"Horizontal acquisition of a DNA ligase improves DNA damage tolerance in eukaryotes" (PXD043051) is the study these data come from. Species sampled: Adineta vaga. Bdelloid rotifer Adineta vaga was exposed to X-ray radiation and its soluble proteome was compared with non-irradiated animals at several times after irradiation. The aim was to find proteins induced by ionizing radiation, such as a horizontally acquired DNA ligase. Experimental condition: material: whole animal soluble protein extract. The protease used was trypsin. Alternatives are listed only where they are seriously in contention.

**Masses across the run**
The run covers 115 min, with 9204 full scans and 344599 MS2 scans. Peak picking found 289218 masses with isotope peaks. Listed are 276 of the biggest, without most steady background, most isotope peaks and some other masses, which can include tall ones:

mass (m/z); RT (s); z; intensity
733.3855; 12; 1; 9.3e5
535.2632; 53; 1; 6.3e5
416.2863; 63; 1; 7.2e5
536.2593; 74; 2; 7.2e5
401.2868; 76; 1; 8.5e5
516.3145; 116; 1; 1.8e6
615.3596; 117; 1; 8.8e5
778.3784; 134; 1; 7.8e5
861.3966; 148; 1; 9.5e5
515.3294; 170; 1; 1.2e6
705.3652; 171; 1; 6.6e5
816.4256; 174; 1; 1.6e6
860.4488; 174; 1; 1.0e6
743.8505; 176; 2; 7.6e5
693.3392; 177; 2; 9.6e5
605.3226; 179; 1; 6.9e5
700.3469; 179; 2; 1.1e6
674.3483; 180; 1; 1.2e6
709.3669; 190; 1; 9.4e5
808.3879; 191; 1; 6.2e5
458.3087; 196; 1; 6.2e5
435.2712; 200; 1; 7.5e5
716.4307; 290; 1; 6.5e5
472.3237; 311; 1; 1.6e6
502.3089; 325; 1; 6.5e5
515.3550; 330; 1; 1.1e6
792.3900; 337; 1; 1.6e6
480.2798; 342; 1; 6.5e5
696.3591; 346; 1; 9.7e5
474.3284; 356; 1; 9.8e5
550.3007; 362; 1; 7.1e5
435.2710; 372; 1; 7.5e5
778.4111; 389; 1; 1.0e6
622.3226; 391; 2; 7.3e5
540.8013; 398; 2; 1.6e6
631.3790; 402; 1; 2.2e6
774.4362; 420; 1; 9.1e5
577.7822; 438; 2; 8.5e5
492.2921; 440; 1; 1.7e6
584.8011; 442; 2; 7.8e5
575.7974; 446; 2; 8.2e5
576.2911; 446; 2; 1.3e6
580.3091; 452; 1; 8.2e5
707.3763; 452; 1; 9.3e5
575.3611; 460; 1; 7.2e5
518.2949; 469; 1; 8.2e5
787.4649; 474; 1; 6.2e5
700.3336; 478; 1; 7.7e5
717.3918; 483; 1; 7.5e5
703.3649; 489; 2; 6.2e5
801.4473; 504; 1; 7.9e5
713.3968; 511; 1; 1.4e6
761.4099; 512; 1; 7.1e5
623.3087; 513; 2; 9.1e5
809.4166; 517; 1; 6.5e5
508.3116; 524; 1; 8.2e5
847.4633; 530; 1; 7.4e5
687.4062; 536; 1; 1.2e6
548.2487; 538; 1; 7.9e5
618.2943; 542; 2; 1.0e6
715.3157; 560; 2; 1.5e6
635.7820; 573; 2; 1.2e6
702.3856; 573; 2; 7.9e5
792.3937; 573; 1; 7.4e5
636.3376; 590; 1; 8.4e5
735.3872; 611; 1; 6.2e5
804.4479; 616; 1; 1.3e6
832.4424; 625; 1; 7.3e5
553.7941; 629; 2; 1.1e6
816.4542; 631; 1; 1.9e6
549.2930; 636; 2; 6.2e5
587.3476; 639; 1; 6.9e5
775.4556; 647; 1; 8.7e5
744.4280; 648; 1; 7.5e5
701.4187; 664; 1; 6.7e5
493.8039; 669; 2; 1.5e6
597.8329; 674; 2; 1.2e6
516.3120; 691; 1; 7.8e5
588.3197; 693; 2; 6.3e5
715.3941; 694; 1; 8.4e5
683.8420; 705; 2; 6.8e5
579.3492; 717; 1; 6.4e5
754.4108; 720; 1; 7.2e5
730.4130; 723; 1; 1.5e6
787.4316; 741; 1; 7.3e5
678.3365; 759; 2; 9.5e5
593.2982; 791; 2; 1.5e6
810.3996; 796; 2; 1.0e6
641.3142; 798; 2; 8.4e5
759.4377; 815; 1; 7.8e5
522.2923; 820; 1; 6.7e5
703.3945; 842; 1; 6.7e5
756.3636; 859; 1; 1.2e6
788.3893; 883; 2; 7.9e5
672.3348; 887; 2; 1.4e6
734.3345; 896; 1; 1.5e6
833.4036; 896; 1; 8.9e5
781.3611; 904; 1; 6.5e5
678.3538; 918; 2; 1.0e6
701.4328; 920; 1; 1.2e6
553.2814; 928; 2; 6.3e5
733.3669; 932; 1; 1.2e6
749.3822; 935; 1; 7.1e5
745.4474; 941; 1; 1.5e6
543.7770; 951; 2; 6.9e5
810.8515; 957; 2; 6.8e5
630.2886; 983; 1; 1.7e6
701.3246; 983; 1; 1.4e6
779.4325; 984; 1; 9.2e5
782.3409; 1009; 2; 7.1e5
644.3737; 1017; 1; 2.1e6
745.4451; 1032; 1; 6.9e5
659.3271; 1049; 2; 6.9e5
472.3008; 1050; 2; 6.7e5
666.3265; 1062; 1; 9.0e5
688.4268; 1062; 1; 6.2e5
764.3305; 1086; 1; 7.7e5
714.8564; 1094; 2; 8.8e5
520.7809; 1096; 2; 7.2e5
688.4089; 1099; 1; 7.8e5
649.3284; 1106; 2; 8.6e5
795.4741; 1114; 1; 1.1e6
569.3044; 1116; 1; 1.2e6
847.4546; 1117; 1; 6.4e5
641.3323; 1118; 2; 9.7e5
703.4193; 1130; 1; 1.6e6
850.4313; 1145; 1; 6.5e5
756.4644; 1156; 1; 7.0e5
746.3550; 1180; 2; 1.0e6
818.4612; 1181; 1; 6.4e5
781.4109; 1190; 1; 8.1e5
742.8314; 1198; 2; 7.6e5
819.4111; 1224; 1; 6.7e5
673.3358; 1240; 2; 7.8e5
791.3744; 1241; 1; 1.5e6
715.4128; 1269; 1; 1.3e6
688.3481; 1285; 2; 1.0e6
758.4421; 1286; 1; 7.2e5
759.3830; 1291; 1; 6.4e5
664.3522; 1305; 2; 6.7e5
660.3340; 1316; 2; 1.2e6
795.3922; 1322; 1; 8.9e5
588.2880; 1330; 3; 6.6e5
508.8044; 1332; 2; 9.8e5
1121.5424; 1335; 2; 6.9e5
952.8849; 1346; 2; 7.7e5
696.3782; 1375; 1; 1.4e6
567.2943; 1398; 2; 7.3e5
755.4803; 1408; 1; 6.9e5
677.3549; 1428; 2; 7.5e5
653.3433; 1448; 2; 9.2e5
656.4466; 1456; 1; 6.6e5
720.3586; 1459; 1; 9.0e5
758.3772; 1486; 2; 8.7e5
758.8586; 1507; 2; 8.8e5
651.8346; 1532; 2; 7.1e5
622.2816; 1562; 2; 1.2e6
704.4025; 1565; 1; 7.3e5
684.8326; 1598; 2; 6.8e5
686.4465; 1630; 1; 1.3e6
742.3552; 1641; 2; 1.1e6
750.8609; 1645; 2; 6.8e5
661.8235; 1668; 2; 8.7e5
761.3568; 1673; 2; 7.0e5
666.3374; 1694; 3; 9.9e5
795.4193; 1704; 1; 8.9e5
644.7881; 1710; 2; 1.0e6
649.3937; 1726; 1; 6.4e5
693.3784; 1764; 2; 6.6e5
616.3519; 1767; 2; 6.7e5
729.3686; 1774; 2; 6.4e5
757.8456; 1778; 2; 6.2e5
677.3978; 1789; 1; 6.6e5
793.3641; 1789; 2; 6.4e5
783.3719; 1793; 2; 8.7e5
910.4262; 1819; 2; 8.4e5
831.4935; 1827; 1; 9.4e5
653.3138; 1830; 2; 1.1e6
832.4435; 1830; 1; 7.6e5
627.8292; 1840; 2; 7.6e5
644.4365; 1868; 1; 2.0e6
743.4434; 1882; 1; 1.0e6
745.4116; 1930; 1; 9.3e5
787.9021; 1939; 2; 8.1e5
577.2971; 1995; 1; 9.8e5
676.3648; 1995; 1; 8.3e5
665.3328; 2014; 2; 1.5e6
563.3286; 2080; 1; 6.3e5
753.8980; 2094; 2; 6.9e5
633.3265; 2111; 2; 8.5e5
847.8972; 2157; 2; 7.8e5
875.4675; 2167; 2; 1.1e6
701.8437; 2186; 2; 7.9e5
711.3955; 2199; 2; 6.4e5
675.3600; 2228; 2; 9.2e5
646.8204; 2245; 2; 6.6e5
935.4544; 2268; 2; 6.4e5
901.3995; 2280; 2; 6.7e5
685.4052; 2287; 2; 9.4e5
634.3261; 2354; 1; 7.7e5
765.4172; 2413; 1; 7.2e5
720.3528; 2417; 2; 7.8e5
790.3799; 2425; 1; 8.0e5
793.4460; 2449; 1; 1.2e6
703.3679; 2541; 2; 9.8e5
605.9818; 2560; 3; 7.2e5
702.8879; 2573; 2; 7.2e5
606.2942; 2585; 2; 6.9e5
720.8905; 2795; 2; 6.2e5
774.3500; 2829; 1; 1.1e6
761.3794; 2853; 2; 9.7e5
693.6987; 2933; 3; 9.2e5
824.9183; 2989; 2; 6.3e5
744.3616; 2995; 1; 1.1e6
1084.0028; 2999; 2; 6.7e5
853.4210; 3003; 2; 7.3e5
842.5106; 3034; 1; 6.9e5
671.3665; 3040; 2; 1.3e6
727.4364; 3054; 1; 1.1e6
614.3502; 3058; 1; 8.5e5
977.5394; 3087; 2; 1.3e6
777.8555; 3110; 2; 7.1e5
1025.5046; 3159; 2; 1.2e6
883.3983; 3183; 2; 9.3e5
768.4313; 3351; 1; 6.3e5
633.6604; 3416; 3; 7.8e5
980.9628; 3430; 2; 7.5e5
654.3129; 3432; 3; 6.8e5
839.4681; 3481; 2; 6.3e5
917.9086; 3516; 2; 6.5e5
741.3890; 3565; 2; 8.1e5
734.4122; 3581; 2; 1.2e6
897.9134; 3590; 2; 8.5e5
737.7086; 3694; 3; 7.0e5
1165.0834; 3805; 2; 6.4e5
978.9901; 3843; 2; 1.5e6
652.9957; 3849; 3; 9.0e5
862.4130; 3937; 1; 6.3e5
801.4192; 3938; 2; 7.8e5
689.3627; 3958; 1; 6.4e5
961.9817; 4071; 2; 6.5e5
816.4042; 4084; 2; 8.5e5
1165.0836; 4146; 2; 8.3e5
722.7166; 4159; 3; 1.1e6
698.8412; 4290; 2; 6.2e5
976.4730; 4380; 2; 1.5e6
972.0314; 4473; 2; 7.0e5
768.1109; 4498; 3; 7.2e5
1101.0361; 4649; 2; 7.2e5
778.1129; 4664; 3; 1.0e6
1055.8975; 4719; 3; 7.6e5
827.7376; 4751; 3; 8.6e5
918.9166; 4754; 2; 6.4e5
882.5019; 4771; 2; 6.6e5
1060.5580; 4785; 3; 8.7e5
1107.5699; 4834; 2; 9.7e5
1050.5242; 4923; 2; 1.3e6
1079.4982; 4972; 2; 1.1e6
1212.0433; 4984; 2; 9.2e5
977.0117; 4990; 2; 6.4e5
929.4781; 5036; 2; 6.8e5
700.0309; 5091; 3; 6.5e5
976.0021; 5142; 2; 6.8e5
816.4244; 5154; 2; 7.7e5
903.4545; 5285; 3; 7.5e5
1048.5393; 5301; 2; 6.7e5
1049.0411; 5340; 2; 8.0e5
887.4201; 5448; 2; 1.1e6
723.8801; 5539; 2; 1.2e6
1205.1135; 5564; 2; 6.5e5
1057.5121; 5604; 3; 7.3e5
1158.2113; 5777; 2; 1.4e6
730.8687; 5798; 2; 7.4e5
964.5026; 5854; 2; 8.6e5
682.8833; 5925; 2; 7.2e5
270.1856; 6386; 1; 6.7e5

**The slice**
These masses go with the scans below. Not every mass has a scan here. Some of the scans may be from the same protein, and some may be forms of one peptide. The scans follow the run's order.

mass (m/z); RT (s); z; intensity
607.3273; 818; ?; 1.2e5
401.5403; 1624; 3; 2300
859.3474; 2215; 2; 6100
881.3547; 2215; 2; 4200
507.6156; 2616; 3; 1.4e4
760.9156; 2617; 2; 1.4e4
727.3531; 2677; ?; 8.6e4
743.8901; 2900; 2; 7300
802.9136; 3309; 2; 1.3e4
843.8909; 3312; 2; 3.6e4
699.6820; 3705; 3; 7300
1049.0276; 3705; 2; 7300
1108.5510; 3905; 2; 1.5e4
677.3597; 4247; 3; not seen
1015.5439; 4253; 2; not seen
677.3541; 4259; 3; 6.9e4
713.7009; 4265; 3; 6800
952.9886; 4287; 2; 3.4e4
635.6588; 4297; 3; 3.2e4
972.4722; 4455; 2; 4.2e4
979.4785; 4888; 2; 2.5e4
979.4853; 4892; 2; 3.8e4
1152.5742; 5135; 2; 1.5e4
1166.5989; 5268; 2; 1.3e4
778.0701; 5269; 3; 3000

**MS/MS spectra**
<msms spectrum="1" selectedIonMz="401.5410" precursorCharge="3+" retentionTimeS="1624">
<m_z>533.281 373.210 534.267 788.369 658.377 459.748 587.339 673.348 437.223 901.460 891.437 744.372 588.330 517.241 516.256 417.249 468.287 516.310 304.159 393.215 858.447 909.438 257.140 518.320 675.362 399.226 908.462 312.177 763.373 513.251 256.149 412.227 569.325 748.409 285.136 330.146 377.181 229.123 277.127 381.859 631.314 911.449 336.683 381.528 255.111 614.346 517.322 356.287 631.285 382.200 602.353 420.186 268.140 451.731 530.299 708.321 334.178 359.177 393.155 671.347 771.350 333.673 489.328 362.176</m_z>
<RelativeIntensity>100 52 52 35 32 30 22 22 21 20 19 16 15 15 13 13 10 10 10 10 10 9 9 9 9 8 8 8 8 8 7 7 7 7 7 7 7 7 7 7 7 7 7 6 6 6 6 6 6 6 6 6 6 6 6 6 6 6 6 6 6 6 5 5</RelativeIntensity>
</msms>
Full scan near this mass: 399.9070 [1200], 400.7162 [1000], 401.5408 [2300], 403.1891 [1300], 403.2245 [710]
Call: HFIDRPFDR [85%]
Source protein: DEP domain-containing protein (IZO911_LOCUS31747, A0A815AJR4, Adineta steineri)
What each peak is:
257.140	a2+
285.136	b2+
336.683	y5-H2O++
420.186	y3-NH3+
437.223	y3+
459.748	y7++
513.251	b4+
516.256	y4-H2O+
517.241	y4-NH3+
533.281	y8++
534.267	y4+
673.348	y5-NH3+
788.369	y6-NH3+
901.460	y7-NH3+

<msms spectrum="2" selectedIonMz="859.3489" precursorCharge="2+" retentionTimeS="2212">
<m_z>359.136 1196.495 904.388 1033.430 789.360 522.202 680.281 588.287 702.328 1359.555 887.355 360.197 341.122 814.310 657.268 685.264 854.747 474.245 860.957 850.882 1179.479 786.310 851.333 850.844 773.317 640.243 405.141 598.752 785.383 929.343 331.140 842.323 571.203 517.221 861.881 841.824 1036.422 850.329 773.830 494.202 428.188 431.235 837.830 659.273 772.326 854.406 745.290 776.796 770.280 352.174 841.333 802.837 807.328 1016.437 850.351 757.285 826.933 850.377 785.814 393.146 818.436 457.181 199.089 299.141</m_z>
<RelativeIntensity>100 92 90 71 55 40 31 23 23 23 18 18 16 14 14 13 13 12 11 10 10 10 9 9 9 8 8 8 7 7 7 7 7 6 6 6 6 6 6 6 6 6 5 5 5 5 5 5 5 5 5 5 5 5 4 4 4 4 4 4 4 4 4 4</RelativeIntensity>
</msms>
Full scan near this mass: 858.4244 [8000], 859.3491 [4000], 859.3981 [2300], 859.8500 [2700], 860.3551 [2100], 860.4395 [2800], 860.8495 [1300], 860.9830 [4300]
Call: DGWYYEDSNNNGQR [99%]
Source protein: D-alanyl-D-alanine ligase-like protein (B3G457, Adineta vaga)
What each peak is:
331.140	a3+
341.122	b3-H2O+
359.136	b3+
360.197	y3+
474.245	y4+
494.202	a4+
517.221	y9++
522.202	b4+
571.203	int(YYED)
588.287	y5+
598.752	y10++
657.268	a5+
680.281	y11++
685.264	b5+
702.328	y6+
772.326	y7-NH3+
773.317	y12++
786.310	a6+
789.360	y7+
814.310	b6+
850.351	p-H2O++
850.844	p-NH3++
887.355	y8-NH3+
904.388	y8+
929.343	b7+
1033.430	y9+
1179.479	y10-NH3+
1196.495	y10+
1359.555	y11+

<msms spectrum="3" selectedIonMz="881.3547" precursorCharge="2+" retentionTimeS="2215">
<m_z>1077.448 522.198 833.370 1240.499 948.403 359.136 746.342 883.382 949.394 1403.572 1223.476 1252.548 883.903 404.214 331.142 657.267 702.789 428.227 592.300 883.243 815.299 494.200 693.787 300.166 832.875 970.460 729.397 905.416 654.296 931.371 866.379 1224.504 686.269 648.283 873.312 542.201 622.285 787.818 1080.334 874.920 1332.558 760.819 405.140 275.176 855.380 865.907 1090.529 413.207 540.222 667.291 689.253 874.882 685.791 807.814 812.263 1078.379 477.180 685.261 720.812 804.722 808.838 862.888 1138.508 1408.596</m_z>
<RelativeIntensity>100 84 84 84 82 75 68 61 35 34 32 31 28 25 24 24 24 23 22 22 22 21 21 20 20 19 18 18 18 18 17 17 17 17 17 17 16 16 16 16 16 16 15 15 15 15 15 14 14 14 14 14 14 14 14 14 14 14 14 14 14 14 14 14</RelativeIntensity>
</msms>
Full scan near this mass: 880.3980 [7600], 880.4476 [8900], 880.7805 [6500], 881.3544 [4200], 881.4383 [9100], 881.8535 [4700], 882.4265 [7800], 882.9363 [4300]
Call: DGWYYEDSNNNEQK [99%]
Source protein: a variant or close relative of D-alanyl-D-alanine ligase-like protein (B3G457, Adineta vaga)
What each peak is:
275.176	y2+
331.142	a3+
359.136	b3+
404.214	y3+
494.200	a4+
522.198	b4+
657.267	a5+
685.261	b5+
746.342	y6+
833.370	y7+
931.371	y8-NH3+
948.403	y8+
1077.448	y9+
1223.476	y10-NH3+
1240.499	y10+
1403.572	y11+

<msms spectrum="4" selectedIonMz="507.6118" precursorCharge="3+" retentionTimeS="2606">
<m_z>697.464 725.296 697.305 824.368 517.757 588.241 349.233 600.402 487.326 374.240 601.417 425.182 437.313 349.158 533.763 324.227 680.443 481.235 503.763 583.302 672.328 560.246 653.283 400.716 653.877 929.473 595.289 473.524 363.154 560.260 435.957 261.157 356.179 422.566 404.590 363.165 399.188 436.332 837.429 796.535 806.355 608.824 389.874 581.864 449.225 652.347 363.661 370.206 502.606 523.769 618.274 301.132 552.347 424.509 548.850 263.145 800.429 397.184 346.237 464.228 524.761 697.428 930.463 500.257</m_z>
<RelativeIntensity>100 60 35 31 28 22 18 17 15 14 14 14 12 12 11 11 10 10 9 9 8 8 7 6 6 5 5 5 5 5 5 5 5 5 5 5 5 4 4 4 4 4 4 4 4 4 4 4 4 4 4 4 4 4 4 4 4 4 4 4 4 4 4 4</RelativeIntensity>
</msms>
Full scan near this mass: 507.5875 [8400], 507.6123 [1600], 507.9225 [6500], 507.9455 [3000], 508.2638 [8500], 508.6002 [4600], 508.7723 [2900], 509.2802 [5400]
Call: DTAHYHVPLLLNK [99%]
Source protein: a variant or close relative of Uricase (EDS130_LOCUS18240, A0A814LLR2, Adineta ricciae)
What each peak is:
261.157	y2+
301.132	int(HY)
324.227	int(PLL)
349.233	y6++
363.154	b6++
374.240	y3+
397.184	a4+
425.182	b4+
437.313	int(PLLL)
487.326	y4+
517.757	b9++
560.246	a5+
588.241	b5+
600.402	y5+
680.443	y6-NH3+
697.305	a6+
697.464	y6+
725.296	b6+
796.535	y7+
806.355	b7-H2O+
824.368	b7+

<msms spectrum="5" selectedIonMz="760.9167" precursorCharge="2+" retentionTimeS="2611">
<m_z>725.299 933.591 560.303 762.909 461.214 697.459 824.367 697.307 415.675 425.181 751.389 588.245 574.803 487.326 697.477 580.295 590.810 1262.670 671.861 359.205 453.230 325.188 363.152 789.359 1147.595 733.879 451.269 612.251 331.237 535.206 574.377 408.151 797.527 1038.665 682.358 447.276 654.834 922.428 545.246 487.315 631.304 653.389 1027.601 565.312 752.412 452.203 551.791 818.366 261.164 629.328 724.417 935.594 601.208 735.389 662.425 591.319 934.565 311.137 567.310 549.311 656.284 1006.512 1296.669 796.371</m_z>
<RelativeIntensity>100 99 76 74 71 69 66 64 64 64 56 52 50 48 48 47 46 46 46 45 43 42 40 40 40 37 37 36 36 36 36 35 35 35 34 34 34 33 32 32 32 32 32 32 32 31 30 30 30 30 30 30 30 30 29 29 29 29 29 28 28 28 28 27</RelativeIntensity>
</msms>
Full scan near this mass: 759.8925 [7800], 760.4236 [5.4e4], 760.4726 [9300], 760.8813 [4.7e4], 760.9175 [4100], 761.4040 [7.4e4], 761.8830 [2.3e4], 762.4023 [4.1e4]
The same neutral mass as scan 4, in a different charge state and at about the same time. The peaks in common include that scan's b4+, b5+, b6+, b6++, b7+, y4+ and y6+.
Call: DTAHYHVPLLLNK [99%]
Source protein: a variant or close relative of Uricase (EDS130_LOCUS18240, A0A814LLR2, Adineta ricciae)
What each peak is:
363.152	b6++
425.181	b4+
452.203	b8-H2O++
461.214	b8++
487.326	y4+
588.245	b5+
697.307	a6+
697.459	y6+
725.299	b6+
752.412	p-NH3++
796.371	a7+
824.367	b7+
933.591	y8+
1147.595	b10+

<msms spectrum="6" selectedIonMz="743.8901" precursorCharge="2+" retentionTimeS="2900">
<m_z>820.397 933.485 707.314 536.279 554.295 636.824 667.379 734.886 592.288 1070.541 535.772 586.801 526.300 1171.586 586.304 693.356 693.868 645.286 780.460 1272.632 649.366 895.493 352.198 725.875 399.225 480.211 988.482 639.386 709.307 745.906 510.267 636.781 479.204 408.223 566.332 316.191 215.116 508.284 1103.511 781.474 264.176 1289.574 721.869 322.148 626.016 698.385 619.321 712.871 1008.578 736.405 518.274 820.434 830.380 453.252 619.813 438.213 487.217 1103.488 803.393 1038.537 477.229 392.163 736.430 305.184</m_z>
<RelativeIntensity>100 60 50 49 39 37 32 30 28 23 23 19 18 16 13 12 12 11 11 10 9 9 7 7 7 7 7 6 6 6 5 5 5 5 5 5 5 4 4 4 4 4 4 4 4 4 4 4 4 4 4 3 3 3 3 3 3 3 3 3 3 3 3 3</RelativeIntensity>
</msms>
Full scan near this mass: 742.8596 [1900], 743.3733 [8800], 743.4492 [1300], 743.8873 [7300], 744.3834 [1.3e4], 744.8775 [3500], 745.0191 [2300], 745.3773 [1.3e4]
Call: TLTTHILDLSC(cam)GR [99%]
Source protein: Uricase (EDS130_LOCUS18240, A0A814LLR2, Adineta ricciae)
What each peak is:
215.116	y2-NH3+
316.191	b3+
352.198	int(THI)
399.225	b4-H2O+
479.204	y4+
526.300	a5+
535.772	y9++
536.279	b5-H2O+
554.295	b5+
586.304	y10++
586.801	y10++ 13C
592.288	y5+
619.321	b11-H2O++
636.824	y11++
639.386	a6+
649.366	b6-H2O+
667.379	b6+
693.356	y12++
707.314	y6+
734.886	p-H2O++
780.460	b7+
820.397	y7+
895.493	b8+
933.485	y8+
1008.578	b9+
1070.541	y9+
1171.586	y10+
1272.632	y11+

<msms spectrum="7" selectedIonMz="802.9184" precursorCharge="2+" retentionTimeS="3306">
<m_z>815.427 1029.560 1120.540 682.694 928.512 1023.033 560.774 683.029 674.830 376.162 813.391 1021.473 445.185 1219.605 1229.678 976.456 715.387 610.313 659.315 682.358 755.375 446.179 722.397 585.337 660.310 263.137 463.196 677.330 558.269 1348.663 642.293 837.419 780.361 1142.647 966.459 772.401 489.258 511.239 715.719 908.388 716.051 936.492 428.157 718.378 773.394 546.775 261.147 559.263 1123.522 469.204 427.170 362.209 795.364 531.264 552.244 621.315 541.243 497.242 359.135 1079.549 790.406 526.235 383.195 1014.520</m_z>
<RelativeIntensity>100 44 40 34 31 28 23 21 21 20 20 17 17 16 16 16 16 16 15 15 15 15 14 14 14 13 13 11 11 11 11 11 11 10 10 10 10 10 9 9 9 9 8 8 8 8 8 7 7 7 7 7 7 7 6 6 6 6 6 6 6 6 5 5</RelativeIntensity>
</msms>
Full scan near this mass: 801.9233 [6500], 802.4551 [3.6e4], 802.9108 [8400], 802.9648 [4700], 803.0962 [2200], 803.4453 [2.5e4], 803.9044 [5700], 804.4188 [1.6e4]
Call: NNFSLTLPNQETVK [90%]
Source protein: D-alanyl-D-alanine ligase-like protein (B3G457, Adineta vaga)
What each peak is:
359.135	b3-NH3+
376.162	b3+
445.185	b4-H2O+
463.196	b4+
469.204	int(PNQE)
558.269	b5-H2O+
659.315	b6-H2O+
677.330	b6+
718.378	y6+
772.401	b7-H2O+
790.406	b7+
815.427	y7+
928.512	y8+
1029.560	y9+
1142.647	y10+
1229.678	y11+

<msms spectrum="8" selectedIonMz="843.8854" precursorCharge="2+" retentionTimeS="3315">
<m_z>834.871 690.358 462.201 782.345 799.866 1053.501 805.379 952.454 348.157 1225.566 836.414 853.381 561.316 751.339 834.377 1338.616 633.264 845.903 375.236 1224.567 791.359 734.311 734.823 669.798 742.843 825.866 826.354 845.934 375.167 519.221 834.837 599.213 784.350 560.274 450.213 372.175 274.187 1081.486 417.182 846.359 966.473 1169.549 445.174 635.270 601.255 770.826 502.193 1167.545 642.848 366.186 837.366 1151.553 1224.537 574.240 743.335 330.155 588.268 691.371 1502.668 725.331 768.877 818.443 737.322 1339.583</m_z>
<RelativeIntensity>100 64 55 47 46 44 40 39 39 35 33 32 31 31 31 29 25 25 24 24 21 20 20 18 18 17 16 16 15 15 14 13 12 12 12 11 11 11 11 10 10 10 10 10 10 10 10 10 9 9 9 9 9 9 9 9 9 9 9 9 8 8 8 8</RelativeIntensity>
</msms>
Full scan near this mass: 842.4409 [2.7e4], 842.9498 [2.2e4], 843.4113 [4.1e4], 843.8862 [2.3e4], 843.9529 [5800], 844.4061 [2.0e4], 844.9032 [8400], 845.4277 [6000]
Call: SPYNGDTFDEWTVR [90%]
Source protein: Uricase (EDS130_LOCUS18240, A0A814LLR2, Adineta ricciae)
What each peak is:
274.187	y2+
348.157	b3+
375.167	int(PYN)
375.236	y3+
445.174	b4-NH3+
462.201	b4+
502.193	b5-NH3+
519.221	b5+
561.316	y4+
690.358	y5+
791.359	y13-H2O++
805.379	y6+
834.871	p-H2O++
952.454	y7+
1053.501	y8+
1225.566	y10+
1339.583	y11+
1502.668	y12+

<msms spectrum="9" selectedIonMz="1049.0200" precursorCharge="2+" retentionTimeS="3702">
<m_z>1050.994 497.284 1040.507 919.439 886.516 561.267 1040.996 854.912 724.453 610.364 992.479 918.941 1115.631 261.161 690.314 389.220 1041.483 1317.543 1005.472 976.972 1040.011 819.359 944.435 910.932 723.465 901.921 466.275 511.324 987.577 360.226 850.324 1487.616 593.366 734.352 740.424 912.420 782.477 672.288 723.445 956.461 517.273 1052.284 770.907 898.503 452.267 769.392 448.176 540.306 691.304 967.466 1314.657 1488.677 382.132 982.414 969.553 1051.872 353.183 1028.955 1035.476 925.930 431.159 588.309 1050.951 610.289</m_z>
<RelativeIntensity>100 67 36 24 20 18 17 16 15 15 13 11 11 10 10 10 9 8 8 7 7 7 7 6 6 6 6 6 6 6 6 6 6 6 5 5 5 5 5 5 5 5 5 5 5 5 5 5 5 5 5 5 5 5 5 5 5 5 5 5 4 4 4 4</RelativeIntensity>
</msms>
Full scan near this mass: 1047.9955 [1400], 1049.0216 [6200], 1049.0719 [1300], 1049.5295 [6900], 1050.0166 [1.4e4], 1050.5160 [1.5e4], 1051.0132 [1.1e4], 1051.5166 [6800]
Call: LFQGDEEYQTYLIHVNK [99%]
Source protein: D-alanyl-D-alanine ligase-like protein (B3G457, Adineta vaga)
What each peak is:
261.161	b2+
360.226	y3+
389.220	b3+
497.284	y4+
561.267	b5+
610.364	y5+
672.288	b6-H2O+
690.314	b6+
723.445	y6+
819.359	b7+
854.912	y14++
886.516	y7+
918.941	b15++
919.439	b15++ 13C
967.466	b16-NH3++
969.553	y8-H2O+
982.414	b8+
987.577	y8+
992.479	y16++
1040.011	p-H2O++
1040.507	p-NH3++
1115.631	y9+

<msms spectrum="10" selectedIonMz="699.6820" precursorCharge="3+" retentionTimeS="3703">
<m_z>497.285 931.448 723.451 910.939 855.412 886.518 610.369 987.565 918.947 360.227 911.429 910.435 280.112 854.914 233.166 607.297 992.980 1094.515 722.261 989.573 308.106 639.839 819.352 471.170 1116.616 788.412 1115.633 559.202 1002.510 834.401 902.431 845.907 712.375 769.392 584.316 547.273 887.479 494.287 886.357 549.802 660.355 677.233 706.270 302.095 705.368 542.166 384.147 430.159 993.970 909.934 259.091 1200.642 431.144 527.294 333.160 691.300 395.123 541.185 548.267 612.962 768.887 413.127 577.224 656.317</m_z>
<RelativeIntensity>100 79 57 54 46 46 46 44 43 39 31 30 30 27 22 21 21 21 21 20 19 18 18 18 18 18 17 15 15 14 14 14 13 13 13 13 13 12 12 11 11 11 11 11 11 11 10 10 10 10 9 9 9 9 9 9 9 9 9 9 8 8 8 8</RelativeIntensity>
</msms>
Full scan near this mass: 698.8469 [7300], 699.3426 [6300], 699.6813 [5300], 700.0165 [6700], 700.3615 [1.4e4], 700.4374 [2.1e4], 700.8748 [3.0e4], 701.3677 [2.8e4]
Same neutral mass as scan 9, at another charge and at about the same time. Recurring here: that scan's y3+, y4+, y5+, y6+, y7+, y8+, y9+ and y14++.
Call: LFQGDEEYQTYLIHVNK [99%]
Source protein: D-alanyl-D-alanine ligase-like protein (B3G457, Adineta vaga)
What each peak is:
233.166	a2+
259.091	int(EE)
360.227	y3+
430.159	int(QGDE)
431.144	int(GDEE)
494.287	y8++
497.285	y4+
549.802	y9-NH3++
610.369	y5+
612.962	y15+++
639.839	y10++
723.451	y6+
768.887	y12++
769.392	y12++ 13C
819.352	b7+
845.907	y14-H2O++
854.914	y14++
855.412	y14++ 13C
886.518	y7+
909.934	b15-H2O++
910.435	b15-NH3++
910.939	b15-NH3++ 13C
918.947	b15++
987.565	y8+
1115.633	y9+

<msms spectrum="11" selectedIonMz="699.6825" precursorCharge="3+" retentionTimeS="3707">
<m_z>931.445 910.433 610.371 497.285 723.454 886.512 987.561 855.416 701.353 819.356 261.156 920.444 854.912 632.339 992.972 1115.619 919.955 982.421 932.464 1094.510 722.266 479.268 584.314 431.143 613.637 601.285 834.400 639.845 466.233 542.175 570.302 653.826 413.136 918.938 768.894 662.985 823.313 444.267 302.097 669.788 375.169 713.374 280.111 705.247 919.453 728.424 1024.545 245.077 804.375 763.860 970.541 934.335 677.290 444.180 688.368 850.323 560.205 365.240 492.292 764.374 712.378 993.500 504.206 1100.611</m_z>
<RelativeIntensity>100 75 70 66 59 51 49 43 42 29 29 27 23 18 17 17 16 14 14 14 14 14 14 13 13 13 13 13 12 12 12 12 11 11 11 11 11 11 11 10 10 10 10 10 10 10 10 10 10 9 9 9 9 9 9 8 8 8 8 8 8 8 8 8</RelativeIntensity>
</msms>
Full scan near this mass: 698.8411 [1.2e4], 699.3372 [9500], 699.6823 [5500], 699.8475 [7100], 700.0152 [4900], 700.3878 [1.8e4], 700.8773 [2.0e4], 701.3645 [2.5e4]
Same neutral mass as scan 9, in a different charge state and at about the same time. Shared peaks include scan 9's b15++, y4+, y5+, y6+, y7+, y8+, y9+ and y14++.
Call: LFQGDEEYQTYLIHVNK [99%]
Source protein: D-alanyl-D-alanine ligase-like protein (B3G457, Adineta vaga)
What each peak is:
245.077	int(DE)
261.156	b2+
302.097	int(GDE)
431.143	int(GDEE)
497.285	y4+
610.371	y5+
639.845	y10++
723.454	y6+
768.894	y12++
819.356	b7+
854.912	y14++
855.416	y14++ 13C
886.512	y7+
910.433	b15-NH3++
918.938	b15++
970.541	y8-NH3+
982.421	b8+
987.561	y8+
1115.619	y9+

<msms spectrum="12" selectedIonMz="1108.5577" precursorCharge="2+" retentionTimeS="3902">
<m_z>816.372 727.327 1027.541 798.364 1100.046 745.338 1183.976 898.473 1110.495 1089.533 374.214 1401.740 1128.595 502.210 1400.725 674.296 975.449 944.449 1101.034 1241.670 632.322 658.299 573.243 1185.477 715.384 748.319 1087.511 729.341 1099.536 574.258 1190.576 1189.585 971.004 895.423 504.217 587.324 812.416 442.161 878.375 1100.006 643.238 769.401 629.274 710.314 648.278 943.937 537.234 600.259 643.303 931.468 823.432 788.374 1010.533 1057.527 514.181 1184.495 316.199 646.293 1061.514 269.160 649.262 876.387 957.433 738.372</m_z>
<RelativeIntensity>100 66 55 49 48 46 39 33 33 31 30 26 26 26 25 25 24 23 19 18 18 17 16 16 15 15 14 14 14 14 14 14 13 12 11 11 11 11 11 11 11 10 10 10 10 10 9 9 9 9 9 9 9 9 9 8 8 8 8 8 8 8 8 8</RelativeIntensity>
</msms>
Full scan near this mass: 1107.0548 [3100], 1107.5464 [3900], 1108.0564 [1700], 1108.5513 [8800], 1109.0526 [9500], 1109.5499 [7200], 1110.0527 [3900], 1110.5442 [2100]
Call: FEGSPETQVITPANLNEEIK [90%]
Source protein: a variant or close relative of D-alanyl-D-alanine ligase-like protein (B3G457, Adineta vaga)
What each peak is:
632.322	y5+
748.319	b7+
876.387	b8+
898.473	y16++
957.433	b9-H2O+
975.449	b9+
1010.533	y9-NH3+
1027.541	y9+
1099.536	p-H2O++
1100.046	p-NH3++
1128.595	y10+
1189.585	b11+
1241.670	y11+

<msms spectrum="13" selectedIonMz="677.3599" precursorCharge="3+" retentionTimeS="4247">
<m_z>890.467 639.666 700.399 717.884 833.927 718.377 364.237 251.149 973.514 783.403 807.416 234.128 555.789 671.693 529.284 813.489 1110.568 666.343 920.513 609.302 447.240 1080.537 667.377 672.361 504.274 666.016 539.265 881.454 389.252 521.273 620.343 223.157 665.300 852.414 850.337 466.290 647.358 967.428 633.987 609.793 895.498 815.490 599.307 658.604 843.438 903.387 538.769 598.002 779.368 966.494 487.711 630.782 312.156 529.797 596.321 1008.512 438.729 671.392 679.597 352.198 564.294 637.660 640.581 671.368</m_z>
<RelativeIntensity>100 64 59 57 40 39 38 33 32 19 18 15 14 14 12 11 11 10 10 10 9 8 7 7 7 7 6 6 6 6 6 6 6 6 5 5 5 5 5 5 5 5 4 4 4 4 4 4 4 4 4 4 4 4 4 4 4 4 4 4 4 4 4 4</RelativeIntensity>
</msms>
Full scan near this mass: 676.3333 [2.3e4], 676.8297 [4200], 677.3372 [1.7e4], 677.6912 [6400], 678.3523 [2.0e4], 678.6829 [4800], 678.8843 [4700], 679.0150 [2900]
Call: IHLTMPNIHC(cam)LPVDLTR [95%]
Source protein: Uricase (EDS130_LOCUS18240, A0A814LLR2, Adineta ricciae)
What each peak is:
223.157	a2+
251.149	b2+
312.156	int(PVD)
352.198	int(HLT)
364.237	b3+
389.252	y3+
504.274	y4+
529.284	b9++
555.789	y9++
596.321	b5+
609.302	b10++
639.666	y16+++
671.368	p-H2O+++
671.693	p-NH3+++
700.399	y6+
717.884	y12++
783.403	y13++
807.416	b7+
813.489	y7+
833.927	y14++
881.454	y15-H2O++
890.467	y15++
920.513	b8+
973.514	y8+
1110.568	y9+

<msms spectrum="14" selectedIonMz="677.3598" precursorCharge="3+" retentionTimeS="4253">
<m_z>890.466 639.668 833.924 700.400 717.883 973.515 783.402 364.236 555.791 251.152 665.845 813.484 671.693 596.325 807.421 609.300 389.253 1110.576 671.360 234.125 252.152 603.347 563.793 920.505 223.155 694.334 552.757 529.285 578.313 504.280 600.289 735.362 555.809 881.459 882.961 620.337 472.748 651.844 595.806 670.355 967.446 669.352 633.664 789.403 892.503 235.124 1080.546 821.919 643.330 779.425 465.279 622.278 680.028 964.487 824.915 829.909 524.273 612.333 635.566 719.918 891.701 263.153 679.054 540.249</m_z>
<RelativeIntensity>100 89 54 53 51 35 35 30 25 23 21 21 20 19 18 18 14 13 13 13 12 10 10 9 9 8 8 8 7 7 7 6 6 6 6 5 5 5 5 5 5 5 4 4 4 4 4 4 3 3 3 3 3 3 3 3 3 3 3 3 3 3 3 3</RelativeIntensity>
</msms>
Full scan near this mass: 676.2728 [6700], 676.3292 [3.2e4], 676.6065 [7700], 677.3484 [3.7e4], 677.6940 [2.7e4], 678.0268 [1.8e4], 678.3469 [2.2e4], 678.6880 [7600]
Same precursor as scan 13 and at about the same time. Shared peaks include that scan's y8+, y9+, y9++, y12++, y13++, y14++, y15++ and y16+++.
Call: IHLTMPNIHC(cam)LPVDLTR [95%]
Source protein: Uricase (EDS130_LOCUS18240, A0A814LLR2, Adineta ricciae)
What each peak is:
223.155	a2+
251.152	b2+
364.236	b3+
389.253	y3+
465.279	b4+
504.280	y4+
529.285	b9++
555.791	y9++
578.313	b5-H2O+
596.325	b5+
600.289	b10-H2O++
603.347	y5+
609.300	b10++
612.333	y10++
622.278	int(PNIHC(cam))
639.668	y16+++
665.845	b11++
669.352	y11++
671.360	p-H2O+++
671.693	p-NH3+++
700.400	y6+
717.883	y12++
735.362	int(PNIHC(cam)L)
779.425	a7+
783.402	y13++
789.403	b7-H2O+
807.421	b7+
813.484	y7+
824.915	y14-H2O++
833.924	y14++
881.459	y15-H2O++
890.466	y15++
920.505	b8+
973.515	y8+
1110.576	y9+

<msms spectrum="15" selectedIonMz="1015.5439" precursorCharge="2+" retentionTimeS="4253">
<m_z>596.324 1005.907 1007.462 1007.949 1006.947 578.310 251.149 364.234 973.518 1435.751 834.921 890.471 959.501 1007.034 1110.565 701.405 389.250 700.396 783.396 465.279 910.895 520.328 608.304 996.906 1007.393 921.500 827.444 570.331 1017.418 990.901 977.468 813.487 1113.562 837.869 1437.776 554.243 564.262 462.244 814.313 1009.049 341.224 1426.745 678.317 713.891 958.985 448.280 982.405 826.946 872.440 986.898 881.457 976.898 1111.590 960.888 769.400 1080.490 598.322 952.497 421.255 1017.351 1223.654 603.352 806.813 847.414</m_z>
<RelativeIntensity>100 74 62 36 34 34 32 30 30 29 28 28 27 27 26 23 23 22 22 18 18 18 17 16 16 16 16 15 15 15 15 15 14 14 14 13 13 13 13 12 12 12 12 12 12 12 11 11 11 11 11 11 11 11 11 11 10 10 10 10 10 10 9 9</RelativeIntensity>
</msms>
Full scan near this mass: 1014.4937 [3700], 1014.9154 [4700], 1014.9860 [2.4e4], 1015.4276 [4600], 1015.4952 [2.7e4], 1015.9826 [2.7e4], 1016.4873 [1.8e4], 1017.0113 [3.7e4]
The same neutral mass as scan 13, in a different charge state and at about the same time. The peaks in common include scan 13's b5+, y3+, y6+, y7+, y8+, y9+, y13++ and y15++.
Call: IHLTMPNIHC(cam)LPVDLTR [95%]
Source protein: Uricase (EDS130_LOCUS18240, A0A814LLR2, Adineta ricciae)
What each peak is:
251.149	b2+
364.234	b3+
389.250	y3+
462.244	int(PNIH)
465.279	b4+
578.310	b5-H2O+
596.324	b5+
603.352	y5+
700.396	y6+
783.396	y13++
813.487	y7+
881.457	y15-H2O++
890.471	y15++
958.985	y16++
973.518	y8+
1007.034	p-NH3++
1110.565	y9+
1223.654	y10+

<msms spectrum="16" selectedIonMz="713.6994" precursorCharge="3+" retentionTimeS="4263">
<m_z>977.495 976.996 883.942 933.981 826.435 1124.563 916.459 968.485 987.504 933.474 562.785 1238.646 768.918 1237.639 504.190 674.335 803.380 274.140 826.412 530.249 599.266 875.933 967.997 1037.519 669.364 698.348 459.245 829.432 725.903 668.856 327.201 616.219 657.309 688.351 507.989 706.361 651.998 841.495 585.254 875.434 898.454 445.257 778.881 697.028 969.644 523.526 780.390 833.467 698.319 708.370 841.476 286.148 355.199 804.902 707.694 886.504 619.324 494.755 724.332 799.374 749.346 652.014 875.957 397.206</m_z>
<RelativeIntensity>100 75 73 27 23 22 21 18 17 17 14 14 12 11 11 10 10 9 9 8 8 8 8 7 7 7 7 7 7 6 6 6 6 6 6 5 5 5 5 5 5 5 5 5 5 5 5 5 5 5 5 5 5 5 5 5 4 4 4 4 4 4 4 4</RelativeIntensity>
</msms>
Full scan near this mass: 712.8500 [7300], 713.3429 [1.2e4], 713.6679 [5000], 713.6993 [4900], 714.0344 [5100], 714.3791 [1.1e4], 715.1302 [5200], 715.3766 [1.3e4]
Call: SVSVDDSLVLHALETNHFR [99%]
Source protein: a variant or close relative of D-alanyl-D-alanine ligase-like protein (B3G457, Adineta vaga)
What each peak is:
274.140	b3+
355.199	b4-H2O+
459.245	y3+
562.785	y9++
585.254	b6-H2O+
619.324	y10++
657.309	y5-NH3+
668.856	b13++
669.364	b13++ 13C
674.335	y5+
707.694	p-H2O+++
768.918	y13++
803.380	b8+
826.435	y14++
875.434	y15-NH3++
875.933	y15-NH3++ 13C
883.942	y15++
898.454	y7-H2O+
916.459	y7+
933.474	y16++
933.981	y16++ 13C
967.997	y17-H2O++
968.485	y17-NH3++
976.996	y17++
977.495	y17++ 13C
987.504	y8+
1124.563	y9+
1237.639	y10+
1238.646	y10+ 13C

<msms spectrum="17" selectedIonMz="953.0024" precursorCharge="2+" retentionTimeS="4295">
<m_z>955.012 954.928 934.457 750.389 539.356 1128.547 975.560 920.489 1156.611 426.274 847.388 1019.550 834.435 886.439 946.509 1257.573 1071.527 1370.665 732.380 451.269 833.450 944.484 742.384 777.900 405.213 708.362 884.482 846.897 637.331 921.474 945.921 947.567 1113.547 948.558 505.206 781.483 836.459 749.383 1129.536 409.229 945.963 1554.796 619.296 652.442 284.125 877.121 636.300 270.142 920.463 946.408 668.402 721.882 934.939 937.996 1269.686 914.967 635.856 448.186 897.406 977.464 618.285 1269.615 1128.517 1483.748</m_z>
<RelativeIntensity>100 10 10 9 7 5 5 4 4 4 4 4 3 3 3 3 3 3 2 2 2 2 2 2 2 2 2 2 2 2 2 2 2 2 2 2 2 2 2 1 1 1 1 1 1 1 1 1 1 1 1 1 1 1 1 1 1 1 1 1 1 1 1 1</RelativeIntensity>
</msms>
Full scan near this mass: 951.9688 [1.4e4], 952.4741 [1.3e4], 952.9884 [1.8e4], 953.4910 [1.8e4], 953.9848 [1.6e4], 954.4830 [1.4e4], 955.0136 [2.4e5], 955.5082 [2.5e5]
Call: SFNSSIIHVSPSIDVFR [90%]
Source protein: D-alanyl-D-alanine ligase-like protein (B3G457, Adineta vaga)
What each peak is:
505.206	b5-H2O+
618.285	b6-H2O+
636.300	b6+
749.383	b7+
833.450	y7+
886.439	b8+
920.489	y8+
944.484	p-NH3++
1019.550	y9+
1156.611	y10+
1269.686	y11+

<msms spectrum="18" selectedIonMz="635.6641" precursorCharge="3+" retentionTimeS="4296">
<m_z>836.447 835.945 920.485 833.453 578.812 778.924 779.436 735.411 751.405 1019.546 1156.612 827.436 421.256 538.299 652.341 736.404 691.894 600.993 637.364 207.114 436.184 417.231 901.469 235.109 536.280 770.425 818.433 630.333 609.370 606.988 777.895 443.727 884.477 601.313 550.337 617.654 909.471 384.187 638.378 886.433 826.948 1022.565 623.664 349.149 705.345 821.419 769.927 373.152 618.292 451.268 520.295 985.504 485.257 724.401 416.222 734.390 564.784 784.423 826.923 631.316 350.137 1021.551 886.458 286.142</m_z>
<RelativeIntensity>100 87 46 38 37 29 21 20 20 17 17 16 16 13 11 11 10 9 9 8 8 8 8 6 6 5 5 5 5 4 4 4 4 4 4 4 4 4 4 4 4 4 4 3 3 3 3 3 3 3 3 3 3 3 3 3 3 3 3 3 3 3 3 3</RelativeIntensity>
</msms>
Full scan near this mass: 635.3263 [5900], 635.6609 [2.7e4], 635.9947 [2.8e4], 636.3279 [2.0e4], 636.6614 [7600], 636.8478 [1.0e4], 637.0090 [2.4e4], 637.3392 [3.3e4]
Same neutral mass as scan 17, at another charge and at about the same time. Shared peaks include that scan's b8+, y7+, y8+, y9+ and y10+.
Call: SFNSSIIHVSPSIDVFR [99%]
Source protein: D-alanyl-D-alanine ligase-like protein (B3G457, Adineta vaga)
What each peak is:
207.114	a2+
235.109	b2+
349.149	b3+
417.231	y7++
421.256	y3+
436.184	b4+
443.727	b8++
451.268	int(SIIH)
536.280	y4+
578.812	y10++
618.292	b6-H2O+
691.894	y12++
735.411	y13++
736.404	y6+
769.927	y14-H2O++
770.425	y14-NH3++
778.924	y14++
826.948	y15-H2O++
827.436	y15-NH3++
833.453	y7+
835.945	y15++
836.447	y15++ 13C
886.433	b8+
909.471	y16++
920.485	y8+
985.504	b9+
1019.546	y9+
1156.612	y10+

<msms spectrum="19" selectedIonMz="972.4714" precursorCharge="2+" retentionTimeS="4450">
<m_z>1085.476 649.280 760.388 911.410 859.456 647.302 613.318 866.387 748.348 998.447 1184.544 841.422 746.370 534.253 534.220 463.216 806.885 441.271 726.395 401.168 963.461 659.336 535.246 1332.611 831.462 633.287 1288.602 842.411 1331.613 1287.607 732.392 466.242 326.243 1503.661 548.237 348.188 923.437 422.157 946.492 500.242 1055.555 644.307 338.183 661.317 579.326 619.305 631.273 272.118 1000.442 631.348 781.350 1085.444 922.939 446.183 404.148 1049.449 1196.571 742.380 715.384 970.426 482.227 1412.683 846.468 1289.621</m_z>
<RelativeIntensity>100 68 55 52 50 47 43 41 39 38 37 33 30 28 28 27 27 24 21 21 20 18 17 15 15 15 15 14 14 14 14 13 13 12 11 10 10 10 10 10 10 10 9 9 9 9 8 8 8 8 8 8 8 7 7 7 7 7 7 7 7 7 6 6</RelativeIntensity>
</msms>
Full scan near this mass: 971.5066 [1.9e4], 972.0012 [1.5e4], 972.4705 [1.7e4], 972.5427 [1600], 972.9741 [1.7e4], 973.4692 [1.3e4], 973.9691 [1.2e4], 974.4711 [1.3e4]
Call: VLIDGDFVSSYVDGDNTK [99%]
Source protein: Uricase (EDS130_LOCUS18240, A0A814LLR2, Adineta ricciae)
What each peak is:
326.243	b3+
401.168	int(IDGD)
441.271	b4+
534.253	y5+
613.318	b6+
631.273	y6-H2O+
649.280	y6+
732.392	a7+
742.380	b7-H2O+
748.348	y7+
760.388	b7+
831.462	a8+
859.456	b8+
866.387	y16++
911.410	y8+
922.939	y17++
923.437	y17++ 13C
946.492	b9+
963.461	p-H2O++
998.447	y9+
1085.476	y10+
1184.544	y11+
1331.613	y12+
1332.611	y12+ 13C
1503.661	y14+

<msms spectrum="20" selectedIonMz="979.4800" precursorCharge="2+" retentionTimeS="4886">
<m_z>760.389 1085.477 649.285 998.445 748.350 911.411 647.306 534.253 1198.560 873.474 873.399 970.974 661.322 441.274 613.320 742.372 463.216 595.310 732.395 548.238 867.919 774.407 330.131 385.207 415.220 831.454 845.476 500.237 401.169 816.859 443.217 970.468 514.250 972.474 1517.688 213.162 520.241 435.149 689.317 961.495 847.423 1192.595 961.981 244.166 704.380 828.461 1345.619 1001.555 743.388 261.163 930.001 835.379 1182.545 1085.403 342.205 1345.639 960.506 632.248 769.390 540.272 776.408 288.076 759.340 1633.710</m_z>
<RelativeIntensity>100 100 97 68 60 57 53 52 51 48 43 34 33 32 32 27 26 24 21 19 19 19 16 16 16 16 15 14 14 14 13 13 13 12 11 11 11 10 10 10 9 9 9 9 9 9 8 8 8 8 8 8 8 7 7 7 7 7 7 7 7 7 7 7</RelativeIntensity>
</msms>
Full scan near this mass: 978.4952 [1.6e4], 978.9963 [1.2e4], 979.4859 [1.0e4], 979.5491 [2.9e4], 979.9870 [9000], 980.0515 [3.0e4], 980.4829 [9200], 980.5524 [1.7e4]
Call: none found

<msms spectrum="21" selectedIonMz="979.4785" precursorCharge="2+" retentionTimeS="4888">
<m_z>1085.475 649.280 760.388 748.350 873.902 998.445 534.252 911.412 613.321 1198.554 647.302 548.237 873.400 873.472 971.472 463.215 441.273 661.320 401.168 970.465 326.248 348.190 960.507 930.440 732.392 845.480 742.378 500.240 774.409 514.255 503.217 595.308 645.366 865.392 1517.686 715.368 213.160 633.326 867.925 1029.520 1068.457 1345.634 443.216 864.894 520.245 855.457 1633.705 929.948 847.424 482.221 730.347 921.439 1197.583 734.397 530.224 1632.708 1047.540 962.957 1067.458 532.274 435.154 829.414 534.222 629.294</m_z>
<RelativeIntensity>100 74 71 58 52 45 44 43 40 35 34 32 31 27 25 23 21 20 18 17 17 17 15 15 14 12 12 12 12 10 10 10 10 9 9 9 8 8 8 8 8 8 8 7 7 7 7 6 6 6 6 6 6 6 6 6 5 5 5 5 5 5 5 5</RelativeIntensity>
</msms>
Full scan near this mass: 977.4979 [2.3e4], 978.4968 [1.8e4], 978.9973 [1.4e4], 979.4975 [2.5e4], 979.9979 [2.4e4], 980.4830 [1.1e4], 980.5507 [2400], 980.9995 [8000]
Call: unassigned

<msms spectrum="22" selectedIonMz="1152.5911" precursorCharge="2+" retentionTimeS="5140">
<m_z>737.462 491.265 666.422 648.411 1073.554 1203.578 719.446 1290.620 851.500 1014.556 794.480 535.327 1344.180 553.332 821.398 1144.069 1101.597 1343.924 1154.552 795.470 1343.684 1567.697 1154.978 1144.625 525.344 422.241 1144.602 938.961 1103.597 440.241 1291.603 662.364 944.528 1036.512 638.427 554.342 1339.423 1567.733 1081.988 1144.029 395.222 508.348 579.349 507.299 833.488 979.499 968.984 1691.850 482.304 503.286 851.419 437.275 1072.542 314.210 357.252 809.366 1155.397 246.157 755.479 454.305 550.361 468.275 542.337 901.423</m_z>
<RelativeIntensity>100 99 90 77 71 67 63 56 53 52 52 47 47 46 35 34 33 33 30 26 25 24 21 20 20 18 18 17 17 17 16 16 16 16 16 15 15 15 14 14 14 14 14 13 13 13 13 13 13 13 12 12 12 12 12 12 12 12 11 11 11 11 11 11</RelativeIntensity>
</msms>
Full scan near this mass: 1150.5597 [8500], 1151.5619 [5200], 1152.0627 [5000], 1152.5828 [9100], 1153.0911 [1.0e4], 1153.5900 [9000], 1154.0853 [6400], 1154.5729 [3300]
Call: SAPIALLAGGYSPEGVC(cam)AVWSAK [90%]
Source protein: a variant or close relative of D-alanyl-D-alanine ligase-like protein (B3G457, Adineta vaga)
What each peak is:
422.241	b5-H2O+
491.265	y4+
508.348	int(PIALL)
525.344	a6+
535.327	b6-H2O+
553.332	b6+
638.427	a7+
648.411	b7-H2O+
666.422	b7+
719.446	b8-H2O+
737.462	b8+
794.480	b9+
821.398	y7+
833.488	b10-H2O+
851.500	b10+
1014.556	b11+
1073.554	y21++
1101.597	b12+
1144.069	p-NH3++
1203.578	y11+
1290.620	y12+
1567.733	y15+

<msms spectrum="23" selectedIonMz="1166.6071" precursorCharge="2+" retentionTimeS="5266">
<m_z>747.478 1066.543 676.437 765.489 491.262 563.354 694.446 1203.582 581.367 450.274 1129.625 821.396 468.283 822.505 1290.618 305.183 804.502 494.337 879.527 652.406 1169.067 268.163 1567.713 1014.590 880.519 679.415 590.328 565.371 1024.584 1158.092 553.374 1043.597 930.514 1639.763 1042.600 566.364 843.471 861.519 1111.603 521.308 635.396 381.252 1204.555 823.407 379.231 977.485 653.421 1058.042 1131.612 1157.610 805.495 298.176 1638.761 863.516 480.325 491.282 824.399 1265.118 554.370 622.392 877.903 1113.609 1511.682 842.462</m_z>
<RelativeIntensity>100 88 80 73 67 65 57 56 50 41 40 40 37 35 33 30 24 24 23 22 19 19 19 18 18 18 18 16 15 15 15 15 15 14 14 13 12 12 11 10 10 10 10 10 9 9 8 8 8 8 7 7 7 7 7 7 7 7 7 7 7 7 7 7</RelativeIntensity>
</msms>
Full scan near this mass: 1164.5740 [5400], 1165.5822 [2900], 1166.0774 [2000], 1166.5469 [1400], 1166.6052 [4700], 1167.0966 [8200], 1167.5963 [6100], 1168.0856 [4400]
Call: SIPVALLAGGYSPEGVC(cam)AVWSAK [99%]
Source protein: D-alanyl-D-alanine ligase-like protein (B3G457, Adineta vaga)
What each peak is:
268.163	int(PVA)
298.176	b3+
305.183	y3+
379.231	b4-H2O+
381.252	int(IPVA)
450.274	b5-H2O+
468.283	b5+
491.262	y4+
494.337	int(PVALL)
553.374	a6+
563.354	b6-H2O+
565.371	int(PVALLA)
581.367	b6+
590.328	y5+
676.437	b7-H2O+
694.446	b7+
747.478	b8-H2O+
765.489	b8+
804.502	b9-H2O+
821.396	y7+
822.505	b9+
861.519	b10-H2O+
879.527	b10+
977.485	y9+
1014.590	a11+
1024.584	b11-H2O+
1042.600	b11+
1043.597	b11+ 13C
1058.042	y21-NH3++
1066.543	y21++
1111.603	b12-H2O+
1129.625	b12+
1157.610	p-H2O++
1158.092	p-NH3++
1203.582	y11+
1290.618	y12+
1567.713	y15+
1638.761	y16+
1639.763	y16+ 13C

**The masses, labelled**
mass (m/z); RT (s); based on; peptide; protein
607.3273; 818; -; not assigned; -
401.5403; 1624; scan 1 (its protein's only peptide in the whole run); HFIDRPFDR; DEP domain-containing protein (A0A815AJR4) (rests on one peptide)
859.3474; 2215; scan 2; DGWYYEDSNNNGQR; D-alanyl-D-alanine ligase-like protein (B3G457)
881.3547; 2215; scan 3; DGWYYEDSNNNEQK; a variant or close relative of D-alanyl-D-alanine ligase-like protein (B3G457)
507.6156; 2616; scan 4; DTAHYHVPLLLNK; a variant or close relative of Uricase (A0A814LLR2)
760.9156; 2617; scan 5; DTAHYHVPLLLNK; a variant or close relative of Uricase (A0A814LLR2)
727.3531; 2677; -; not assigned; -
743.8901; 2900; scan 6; TLTTHILDLSC(cam)GR; Uricase (A0A814LLR2)
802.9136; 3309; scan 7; NNFSLTLPNQETVK; D-alanyl-D-alanine ligase-like protein (B3G457)
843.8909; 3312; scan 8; SPYNGDTFDEWTVR; Uricase (A0A814LLR2)
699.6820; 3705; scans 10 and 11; LFQGDEEYQTYLIHVNK; D-alanyl-D-alanine ligase-like protein (B3G457)
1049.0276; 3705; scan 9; LFQGDEEYQTYLIHVNK; D-alanyl-D-alanine ligase-like protein (B3G457)
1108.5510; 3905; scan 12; FEGSPETQVITPANLNEEIK; a variant or close relative of D-alanyl-D-alanine ligase-like protein (B3G457)
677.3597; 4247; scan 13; IHLTMPNIHC(cam)LPVDLTR; Uricase (A0A814LLR2)
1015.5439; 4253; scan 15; IHLTMPNIHC(cam)LPVDLTR; Uricase (A0A814LLR2)
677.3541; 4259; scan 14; IHLTMPNIHC(cam)LPVDLTR; Uricase (A0A814LLR2)
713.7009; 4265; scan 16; SVSVDDSLVLHALETNHFR; a variant or close relative of D-alanyl-D-alanine ligase-like protein (B3G457)
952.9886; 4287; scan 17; SFNSSIIHVSPSIDVFR; D-alanyl-D-alanine ligase-like protein (B3G457)
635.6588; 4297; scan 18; SFNSSIIHVSPSIDVFR; D-alanyl-D-alanine ligase-like protein (B3G457)
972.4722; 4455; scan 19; VLIDGDFVSSYVDGDNTK; Uricase (A0A814LLR2)
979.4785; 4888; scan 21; not assigned; -
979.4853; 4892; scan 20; not assigned; -
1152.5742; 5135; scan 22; SAPIALLAGGYSPEGVC(cam)AVWSAK; a variant or close relative of D-alanyl-D-alanine ligase-like protein (B3G457)
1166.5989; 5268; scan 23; SIPVALLAGGYSPEGVC(cam)AVWSAK; D-alanyl-D-alanine ligase-like protein (B3G457)
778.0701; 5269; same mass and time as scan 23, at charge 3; SIPVALLAGGYSPEGVC(cam)AVWSAK; D-alanyl-D-alanine ligase-like protein (B3G457)

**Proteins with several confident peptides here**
- Scans 2, 3, 7, 9, 10, 11, 12, 16, 17, 18, 22 and 23: 9 peptides of D-alanyl-D-alanine ligase-like protein (B3G457, Adineta vaga) or of its close relatives.
- Scans 4, 5, 6, 8, 13, 14, 15 and 19: 5 peptides of Uricase (EDS130_LOCUS18240, A0A814LLR2, Adineta ricciae) or of its close relatives.